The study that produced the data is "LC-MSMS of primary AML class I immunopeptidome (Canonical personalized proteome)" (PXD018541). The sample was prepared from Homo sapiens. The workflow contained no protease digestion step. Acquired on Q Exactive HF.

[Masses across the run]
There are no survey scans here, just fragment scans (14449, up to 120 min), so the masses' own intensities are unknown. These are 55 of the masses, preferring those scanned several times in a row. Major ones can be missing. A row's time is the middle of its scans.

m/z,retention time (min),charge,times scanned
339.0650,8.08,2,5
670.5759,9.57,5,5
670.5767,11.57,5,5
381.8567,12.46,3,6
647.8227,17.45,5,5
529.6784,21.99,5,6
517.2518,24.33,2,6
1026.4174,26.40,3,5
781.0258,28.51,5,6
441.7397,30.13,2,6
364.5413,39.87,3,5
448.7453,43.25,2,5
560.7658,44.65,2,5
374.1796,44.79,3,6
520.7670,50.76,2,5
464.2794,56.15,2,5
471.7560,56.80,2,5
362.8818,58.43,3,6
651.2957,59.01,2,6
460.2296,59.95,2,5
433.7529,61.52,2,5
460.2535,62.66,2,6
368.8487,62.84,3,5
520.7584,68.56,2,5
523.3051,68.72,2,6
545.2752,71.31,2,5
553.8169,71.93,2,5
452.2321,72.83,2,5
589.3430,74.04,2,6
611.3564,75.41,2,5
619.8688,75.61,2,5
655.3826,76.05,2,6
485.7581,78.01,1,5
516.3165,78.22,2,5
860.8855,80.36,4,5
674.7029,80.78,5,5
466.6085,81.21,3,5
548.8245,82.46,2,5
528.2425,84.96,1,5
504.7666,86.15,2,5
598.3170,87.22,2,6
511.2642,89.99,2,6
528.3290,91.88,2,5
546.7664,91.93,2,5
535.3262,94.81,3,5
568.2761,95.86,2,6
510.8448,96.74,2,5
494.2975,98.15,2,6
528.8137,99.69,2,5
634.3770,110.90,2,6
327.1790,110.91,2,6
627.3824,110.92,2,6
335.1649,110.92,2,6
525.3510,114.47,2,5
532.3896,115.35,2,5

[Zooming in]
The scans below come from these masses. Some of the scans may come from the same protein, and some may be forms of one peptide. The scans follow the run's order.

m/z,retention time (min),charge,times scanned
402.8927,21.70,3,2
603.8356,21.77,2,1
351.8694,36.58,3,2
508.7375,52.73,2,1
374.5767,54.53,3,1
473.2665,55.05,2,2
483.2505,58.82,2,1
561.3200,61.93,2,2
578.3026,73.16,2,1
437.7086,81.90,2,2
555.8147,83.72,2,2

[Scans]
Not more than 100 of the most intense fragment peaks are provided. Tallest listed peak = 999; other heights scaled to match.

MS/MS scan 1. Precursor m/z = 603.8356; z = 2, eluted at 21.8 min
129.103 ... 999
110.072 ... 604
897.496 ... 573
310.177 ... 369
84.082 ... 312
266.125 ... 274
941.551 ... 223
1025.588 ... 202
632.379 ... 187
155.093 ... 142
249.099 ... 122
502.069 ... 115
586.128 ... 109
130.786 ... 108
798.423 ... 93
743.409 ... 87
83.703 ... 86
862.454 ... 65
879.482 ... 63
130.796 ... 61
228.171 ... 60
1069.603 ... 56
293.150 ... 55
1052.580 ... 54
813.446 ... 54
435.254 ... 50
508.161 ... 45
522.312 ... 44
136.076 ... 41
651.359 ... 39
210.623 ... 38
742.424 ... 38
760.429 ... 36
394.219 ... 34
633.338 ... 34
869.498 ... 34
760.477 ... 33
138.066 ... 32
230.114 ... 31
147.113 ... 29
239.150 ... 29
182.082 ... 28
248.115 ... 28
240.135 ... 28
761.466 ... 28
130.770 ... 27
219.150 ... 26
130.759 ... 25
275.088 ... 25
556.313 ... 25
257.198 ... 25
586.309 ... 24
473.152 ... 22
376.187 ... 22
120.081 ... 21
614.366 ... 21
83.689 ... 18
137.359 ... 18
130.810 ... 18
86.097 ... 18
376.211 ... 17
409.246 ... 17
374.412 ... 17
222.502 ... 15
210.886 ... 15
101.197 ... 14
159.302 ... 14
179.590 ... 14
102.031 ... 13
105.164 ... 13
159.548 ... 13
Shortlist: {"HQKKEFVKY": "almost certain"}
Fragment assignments: y1 = 182.08; y2 = 310.18; y3 = 409.25; y4 = 556.31; y6 = 813.45; y7 = 941.55; y8 = 1069.60; b2 = 266.13; b3 = 394.22; b4 = 522.31; b5 = 651.36; b6 = 798.42; b7 = 897.50; b8 = 1025.59; y2-NH3 = 293.15; y8-NH3 = 1052.58; b2-H2O = 248.12; b2-NH3 = 249.10; b3-H2O = 376.21; b5-H2O = 633.34; b7-H2O = 879.48; a7 = 869.50; internal VK = 228.17; internal KK = 257.20; internal EFV = 376.19; imm. K-NH3 = 84.08; imm. H = 110.07; imm. F = 120.08; imm. Y = 136.08

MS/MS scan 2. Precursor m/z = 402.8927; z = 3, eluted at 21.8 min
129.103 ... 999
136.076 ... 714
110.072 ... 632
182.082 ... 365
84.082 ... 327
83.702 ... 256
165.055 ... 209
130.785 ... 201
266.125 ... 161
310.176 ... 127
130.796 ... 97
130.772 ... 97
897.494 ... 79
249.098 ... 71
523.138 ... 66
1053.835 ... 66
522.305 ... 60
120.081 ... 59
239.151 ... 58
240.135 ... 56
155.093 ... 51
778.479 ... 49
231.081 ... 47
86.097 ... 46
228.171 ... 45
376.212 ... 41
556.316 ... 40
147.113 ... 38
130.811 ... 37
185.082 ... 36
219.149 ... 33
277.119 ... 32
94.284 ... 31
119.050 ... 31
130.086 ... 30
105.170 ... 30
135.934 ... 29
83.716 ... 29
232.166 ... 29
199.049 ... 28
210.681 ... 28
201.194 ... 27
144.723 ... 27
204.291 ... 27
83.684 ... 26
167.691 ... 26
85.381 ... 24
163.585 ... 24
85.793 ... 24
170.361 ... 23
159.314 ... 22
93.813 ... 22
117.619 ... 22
The same neutral mass as scan 1, at another charge and at about the same time. Shared peaks include that scan's b2, b7, y1, y2 and y4.
Shortlist: {"HQKKEFVKY": "almost certain"}
Fragment assignments: y1 = 182.08; y2 = 310.18; y4 = 556.32; b2 = 266.13; b7 = 897.49; b2-NH3 = 249.10; b3-H2O = 376.21; internal VK = 228.17; internal EF = 277.12; imm. K-NH3 = 84.08; imm. H = 110.07; imm. F = 120.08; imm. Y = 136.08

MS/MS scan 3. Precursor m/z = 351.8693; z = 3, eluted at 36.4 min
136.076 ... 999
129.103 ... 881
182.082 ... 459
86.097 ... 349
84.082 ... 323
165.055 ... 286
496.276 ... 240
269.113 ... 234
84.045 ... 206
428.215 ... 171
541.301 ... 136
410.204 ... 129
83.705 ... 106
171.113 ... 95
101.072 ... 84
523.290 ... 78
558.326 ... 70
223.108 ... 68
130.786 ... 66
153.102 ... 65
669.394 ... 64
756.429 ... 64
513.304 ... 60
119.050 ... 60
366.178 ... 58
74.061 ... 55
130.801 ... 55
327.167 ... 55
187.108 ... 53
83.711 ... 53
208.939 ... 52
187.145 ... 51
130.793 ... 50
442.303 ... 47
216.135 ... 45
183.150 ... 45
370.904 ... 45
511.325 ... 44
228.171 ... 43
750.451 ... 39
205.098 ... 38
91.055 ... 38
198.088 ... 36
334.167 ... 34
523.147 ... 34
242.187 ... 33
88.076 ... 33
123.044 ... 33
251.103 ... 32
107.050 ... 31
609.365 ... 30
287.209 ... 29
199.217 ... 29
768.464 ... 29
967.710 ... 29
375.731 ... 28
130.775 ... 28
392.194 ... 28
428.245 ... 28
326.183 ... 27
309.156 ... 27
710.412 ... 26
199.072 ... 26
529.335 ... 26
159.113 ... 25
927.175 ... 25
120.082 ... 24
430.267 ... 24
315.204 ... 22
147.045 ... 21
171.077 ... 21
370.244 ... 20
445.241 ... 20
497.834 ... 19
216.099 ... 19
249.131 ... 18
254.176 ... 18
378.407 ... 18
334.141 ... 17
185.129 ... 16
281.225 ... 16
Shortlist: {"QSKTIKVSY": "almost certain"}
Fragment assignments: y1 = 182.08; y2 = 269.11; y4 = 496.28; y5 = 609.37; y6 = 710.41; b2 = 216.10; b4 = 445.24; b5 = 558.33; y2-H2O = 251.10; b2-H2O = 198.09; b2-NH3 = 199.07; b3-H2O = 326.18; b3-NH3 = 327.17; b4-NH3 = 428.22; b5-NH3 = 541.30; b6-NH3 = 669.39; b7-NH3 = 768.46; a1 = 101.07; internal VS-CO = 159.11; internal VS = 187.11; internal SK = 216.14; internal KV = 228.17; internal IK = 242.19; internal KVS = 315.20; internal SKTI = 430.27; internal TIKV = 442.30; imm. T = 74.06; imm. Q-NH3 = 84.05; imm. K-NH3 = 84.08; imm. L/I = 86.10; imm. Y = 136.08

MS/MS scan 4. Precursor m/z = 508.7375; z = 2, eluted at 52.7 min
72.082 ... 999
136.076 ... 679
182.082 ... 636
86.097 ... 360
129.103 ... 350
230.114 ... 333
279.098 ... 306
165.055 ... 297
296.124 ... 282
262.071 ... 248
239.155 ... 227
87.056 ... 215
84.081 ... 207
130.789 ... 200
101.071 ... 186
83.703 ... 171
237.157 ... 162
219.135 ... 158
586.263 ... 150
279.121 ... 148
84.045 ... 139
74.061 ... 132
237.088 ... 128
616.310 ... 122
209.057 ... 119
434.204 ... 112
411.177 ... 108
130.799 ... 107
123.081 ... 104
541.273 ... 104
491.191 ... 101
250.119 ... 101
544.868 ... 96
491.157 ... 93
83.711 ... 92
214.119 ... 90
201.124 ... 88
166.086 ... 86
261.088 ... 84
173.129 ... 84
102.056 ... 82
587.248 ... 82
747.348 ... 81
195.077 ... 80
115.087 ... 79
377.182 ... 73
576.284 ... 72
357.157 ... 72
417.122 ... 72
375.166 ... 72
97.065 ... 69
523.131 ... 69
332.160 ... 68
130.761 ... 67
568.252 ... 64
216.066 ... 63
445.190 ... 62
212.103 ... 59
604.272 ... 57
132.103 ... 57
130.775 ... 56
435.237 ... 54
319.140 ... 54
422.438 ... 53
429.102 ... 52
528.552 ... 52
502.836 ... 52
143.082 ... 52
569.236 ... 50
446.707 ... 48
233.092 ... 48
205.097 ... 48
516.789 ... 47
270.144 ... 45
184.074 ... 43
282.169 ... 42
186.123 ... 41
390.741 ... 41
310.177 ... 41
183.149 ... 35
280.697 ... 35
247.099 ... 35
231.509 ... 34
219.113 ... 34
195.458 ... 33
Shortlist: {"TQFGSTVNY": "almost certain"}
Fragment assignments: y1 = 182.08; y2 = 296.12; b2 = 230.11; b3 = 377.18; b4 = 434.20; y2-NH3 = 279.10; b2-H2O = 212.10; b6-H2O = 604.27; a1 = 74.06; imm. V = 72.08; imm. Q-NH3 = 84.05; imm. N = 87.06; imm. Q = 101.07; imm. Y = 136.08

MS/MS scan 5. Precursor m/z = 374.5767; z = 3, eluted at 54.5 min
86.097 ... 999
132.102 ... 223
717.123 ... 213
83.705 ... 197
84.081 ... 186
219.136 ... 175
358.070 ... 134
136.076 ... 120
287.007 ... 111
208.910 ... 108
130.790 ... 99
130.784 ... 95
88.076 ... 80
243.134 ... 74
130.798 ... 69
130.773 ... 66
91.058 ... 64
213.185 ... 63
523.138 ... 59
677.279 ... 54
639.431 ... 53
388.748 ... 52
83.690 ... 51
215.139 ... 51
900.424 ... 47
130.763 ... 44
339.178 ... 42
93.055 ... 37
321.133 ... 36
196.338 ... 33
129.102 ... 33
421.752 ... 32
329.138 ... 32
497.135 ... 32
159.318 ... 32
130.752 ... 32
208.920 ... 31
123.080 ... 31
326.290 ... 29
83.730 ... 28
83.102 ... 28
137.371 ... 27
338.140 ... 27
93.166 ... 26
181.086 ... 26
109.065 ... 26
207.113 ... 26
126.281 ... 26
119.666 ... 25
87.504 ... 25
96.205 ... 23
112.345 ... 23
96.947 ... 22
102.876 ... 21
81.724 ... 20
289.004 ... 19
Shortlist: {"KQRILHTLL": "highly likely"}
Fragment assignments: y1 = 132.10; b5 = 639.43; b6++ = 388.75; imm. K-NH3 = 84.08; imm. L/I = 86.10

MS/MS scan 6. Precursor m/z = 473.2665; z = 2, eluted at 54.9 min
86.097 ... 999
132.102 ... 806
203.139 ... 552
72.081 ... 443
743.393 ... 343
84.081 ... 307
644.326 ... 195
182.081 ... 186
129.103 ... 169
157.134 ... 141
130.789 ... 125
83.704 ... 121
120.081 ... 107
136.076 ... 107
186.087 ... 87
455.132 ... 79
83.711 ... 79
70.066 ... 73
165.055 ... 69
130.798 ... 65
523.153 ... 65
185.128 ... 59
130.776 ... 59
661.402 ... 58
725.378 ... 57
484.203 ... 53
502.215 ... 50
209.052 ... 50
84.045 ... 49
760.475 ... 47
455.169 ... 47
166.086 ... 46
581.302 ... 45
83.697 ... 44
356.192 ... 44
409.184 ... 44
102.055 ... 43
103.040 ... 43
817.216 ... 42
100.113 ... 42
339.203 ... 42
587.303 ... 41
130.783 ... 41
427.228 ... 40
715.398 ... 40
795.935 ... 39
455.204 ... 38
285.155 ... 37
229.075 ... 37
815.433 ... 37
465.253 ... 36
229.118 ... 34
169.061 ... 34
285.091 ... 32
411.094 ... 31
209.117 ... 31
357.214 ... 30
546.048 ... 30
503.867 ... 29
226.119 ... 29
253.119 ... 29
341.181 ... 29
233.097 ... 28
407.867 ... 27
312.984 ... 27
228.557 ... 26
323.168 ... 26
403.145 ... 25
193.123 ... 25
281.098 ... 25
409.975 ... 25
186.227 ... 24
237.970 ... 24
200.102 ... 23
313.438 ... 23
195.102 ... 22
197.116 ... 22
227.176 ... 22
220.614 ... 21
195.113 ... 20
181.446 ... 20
Shortlist: {"KLDETGVAL": "almost certain"}
Fragment assignments: y1 = 132.10; y2 = 203.14; b3 = 357.21; b5 = 587.30; b6 = 644.33; b7 = 743.39; y2-H2O = 185.13; b3-H2O = 339.20; b7-H2O = 725.38; a7 = 715.40; internal LD = 229.12; internal DETG = 403.15; imm. V = 72.08; imm. E-H2O = 84.05; imm. K-NH3 = 84.08; imm. L/I = 86.10; imm. E = 102.06

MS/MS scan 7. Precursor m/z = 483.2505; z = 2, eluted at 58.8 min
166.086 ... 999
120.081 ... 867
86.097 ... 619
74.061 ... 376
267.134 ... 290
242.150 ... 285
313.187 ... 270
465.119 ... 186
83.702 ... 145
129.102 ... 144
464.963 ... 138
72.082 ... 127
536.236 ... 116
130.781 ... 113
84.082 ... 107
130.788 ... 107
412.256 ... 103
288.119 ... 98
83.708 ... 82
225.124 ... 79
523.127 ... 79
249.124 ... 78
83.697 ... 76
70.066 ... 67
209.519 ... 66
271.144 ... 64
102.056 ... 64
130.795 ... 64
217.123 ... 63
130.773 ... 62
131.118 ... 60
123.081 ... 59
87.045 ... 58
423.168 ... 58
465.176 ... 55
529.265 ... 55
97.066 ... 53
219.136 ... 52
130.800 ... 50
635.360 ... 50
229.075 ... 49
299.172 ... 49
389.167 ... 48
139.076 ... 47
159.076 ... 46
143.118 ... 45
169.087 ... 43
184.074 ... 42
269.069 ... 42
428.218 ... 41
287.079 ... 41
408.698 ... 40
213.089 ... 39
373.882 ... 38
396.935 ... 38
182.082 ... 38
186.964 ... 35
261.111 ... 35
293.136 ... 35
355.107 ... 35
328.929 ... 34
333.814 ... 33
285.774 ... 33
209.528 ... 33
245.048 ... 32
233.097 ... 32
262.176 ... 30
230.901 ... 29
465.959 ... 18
Shortlist: {"IQAVTGETF": "highly likely"}
Fragment assignments: y1 = 166.09; y2 = 267.13; b2 = 242.15; b3 = 313.19; b4 = 412.26; y2-H2O = 249.12; y5-H2O = 536.24; b2-NH3 = 225.12; internal TG = 159.08; internal TGE = 288.12; internal QAV = 299.17; internal TGET = 389.17; imm. V = 72.08; imm. T = 74.06; imm. L/I = 86.10; imm. E = 102.06; imm. F = 120.08

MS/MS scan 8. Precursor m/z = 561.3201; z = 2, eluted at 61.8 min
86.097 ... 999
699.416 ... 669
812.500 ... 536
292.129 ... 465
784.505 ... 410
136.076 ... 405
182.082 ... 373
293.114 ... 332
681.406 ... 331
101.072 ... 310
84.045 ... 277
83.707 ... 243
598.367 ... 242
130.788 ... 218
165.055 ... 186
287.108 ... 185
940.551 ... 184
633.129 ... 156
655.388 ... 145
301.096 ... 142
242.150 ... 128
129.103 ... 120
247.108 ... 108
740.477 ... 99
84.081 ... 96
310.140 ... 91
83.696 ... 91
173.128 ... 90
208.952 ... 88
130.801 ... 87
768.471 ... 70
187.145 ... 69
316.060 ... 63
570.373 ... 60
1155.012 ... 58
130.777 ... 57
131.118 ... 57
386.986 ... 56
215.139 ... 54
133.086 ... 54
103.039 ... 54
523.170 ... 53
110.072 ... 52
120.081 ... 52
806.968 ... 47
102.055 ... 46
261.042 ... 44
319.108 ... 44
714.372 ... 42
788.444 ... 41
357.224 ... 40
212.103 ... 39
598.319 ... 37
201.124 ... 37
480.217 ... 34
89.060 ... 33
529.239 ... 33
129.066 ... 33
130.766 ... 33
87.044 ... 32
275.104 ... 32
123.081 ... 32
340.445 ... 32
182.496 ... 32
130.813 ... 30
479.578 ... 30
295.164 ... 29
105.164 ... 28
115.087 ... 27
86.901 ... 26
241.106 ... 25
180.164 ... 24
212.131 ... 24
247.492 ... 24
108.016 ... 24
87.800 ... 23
Shortlist: {"TVRQLTIQY": "almost certain"}
Fragment assignments: y1 = 182.08; y2 = 310.14; b2 = 201.12; b3 = 357.22; b5 = 598.37; b6 = 699.42; b7 = 812.50; b8 = 940.55; y2-H2O = 292.13; y2-NH3 = 293.11; b6-H2O = 681.41; a2 = 173.13; a5 = 570.37; a7 = 784.51; internal LT-CO = 187.15; internal LT = 215.14; internal QL = 242.15; imm. Q-NH3 = 84.05; imm. L/I = 86.10; imm. Q = 101.07; imm. Y = 136.08

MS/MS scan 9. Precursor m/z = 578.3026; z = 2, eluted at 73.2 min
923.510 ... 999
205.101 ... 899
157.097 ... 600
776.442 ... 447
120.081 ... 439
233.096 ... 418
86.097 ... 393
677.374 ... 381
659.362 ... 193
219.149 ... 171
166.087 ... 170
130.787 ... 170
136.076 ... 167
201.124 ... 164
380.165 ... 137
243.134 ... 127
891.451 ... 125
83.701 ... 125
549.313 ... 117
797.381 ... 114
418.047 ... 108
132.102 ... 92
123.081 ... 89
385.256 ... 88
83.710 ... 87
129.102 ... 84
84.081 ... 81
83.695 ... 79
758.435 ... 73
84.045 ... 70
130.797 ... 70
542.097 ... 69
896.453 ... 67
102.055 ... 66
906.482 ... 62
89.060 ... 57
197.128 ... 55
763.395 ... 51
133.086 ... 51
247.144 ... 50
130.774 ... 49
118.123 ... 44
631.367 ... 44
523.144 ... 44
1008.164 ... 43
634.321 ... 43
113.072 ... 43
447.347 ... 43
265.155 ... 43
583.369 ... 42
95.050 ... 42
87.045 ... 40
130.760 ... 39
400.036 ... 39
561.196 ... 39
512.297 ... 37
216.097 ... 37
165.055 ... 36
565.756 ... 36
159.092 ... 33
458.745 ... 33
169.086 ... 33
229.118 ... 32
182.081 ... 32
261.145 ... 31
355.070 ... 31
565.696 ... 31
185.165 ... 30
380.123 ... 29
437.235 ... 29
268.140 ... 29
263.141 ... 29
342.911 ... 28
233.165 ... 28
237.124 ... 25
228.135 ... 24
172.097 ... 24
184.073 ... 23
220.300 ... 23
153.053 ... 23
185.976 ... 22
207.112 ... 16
Shortlist: {"TMFVQRQVF": "almost certain"}
Fragment assignments: y1 = 166.09; y2 = 265.16; y4 = 549.31; y5 = 677.37; y6 = 776.44; y7 = 923.51; b2 = 233.10; b3 = 380.17; b6 = 763.40; b7 = 891.45; y2-H2O = 247.14; y7-NH3 = 906.48; a2 = 205.10; internal VQ = 228.14; internal VQRQ = 512.30; imm. Q-NH3 = 84.05; imm. F = 120.08

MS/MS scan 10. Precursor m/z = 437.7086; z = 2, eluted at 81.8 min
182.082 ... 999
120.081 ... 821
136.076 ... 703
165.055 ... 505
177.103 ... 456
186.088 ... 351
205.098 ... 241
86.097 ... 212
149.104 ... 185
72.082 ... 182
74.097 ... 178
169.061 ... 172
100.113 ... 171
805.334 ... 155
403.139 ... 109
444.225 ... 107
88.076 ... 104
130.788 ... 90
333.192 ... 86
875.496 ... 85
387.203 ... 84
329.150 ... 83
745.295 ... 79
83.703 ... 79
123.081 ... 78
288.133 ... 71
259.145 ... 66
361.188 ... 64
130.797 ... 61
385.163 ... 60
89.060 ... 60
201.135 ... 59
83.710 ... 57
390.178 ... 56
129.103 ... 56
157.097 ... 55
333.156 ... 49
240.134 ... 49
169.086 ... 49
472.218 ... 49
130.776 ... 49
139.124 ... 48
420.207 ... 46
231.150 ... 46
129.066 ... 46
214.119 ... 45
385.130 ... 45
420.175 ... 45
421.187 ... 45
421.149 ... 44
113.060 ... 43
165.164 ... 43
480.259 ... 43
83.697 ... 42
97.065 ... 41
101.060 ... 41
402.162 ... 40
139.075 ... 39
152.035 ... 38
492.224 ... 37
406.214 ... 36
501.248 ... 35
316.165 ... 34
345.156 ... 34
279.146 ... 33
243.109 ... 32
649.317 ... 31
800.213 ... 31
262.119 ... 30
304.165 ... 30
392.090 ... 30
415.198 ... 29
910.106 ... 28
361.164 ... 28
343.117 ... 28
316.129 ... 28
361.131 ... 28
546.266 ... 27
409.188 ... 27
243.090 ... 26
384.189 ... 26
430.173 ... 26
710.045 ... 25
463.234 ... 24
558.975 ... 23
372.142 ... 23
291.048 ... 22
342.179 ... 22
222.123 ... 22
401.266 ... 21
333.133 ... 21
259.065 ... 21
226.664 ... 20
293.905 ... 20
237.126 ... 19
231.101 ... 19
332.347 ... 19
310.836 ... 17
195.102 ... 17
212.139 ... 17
Shortlist: {"GQFGVGFY": "highly likely"}
Fragment assignments: y1 = 182.08; y2 = 329.15; b2 = 186.09; b3 = 333.16; b4 = 390.18; b6 = 546.27; b2-NH3 = 169.06; b3-NH3 = 316.13; b5-NH3 = 472.22; internal GVG = 214.12; internal FGV = 304.17; internal FGVG = 361.19; imm. V = 72.08; imm. F = 120.08; imm. Y = 136.08

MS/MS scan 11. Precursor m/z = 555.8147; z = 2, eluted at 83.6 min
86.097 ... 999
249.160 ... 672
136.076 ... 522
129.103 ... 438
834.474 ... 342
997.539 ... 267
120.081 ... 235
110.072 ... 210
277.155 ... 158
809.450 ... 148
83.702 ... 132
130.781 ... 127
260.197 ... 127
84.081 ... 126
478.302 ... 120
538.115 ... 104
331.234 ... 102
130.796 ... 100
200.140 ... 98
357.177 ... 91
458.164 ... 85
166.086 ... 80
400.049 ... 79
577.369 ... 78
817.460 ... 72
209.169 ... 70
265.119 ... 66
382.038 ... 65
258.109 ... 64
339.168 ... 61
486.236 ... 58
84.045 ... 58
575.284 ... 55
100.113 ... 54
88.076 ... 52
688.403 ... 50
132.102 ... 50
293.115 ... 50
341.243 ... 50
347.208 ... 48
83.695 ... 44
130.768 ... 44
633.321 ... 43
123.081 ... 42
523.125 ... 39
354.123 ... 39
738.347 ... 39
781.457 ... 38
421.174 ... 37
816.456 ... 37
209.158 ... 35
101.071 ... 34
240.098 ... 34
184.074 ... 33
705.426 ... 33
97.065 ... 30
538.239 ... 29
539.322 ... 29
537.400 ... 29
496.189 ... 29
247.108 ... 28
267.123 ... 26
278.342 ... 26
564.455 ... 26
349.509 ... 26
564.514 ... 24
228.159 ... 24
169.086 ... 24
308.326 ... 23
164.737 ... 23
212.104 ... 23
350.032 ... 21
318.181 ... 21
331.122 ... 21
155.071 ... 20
Shortlist: {"IYEQVFAKL": "almost certain"}
Fragment assignments: y1 = 132.10; y2 = 260.20; y3 = 331.23; y4 = 478.30; y5 = 577.37; y6 = 705.43; y7 = 834.47; y8 = 997.54; b2 = 277.16; b5 = 633.32; y6-NH3 = 688.40; y7-H2O = 816.46; a2 = 249.16; internal AK = 200.14; internal EQ-H2O = 240.10; internal EQ = 258.11; internal YE-CO = 265.12; internal YE = 293.12; internal VFA = 318.18; internal EQV-H2O = 339.17; internal FAK = 347.21; internal EQV = 357.18; internal YEQ = 421.17; imm. E-H2O = 84.05; imm. K-NH3 = 84.08; imm. L/I = 86.10; imm. Q = 101.07; imm. F = 120.08; imm. Y = 136.08

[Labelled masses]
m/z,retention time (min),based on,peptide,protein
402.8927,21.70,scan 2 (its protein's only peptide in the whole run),HQKKEFVKY,PDCD10 (rests on one peptide)
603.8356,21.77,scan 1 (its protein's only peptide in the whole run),HQKKEFVKY,PDCD10 (rests on one peptide)
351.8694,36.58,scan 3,QSKTIKVSY,ELAVL1
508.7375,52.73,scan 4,TQFGSTVNY,CR1
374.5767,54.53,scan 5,KQRILHTLL,NUP93
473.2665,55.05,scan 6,KLDETGVAL,TOP2B
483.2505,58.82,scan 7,IQAVTGETF,NRDE2
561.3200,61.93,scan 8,TVRQLTIQY,PTPN7
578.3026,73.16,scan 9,TMFVQRQVF,XRCC5
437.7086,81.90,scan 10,GQFGVGFY,HSP90AB1 (or a close relative)
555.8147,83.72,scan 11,IYEQVFAKL,NRDE2

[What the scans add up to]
- Scans 7 and 11: 2 peptides of Nuclear exosome regulator NRDE2 (NRDE2, Q9H7Z3). These scans cover residues 155-163 and 926-934 of its 1164 residues.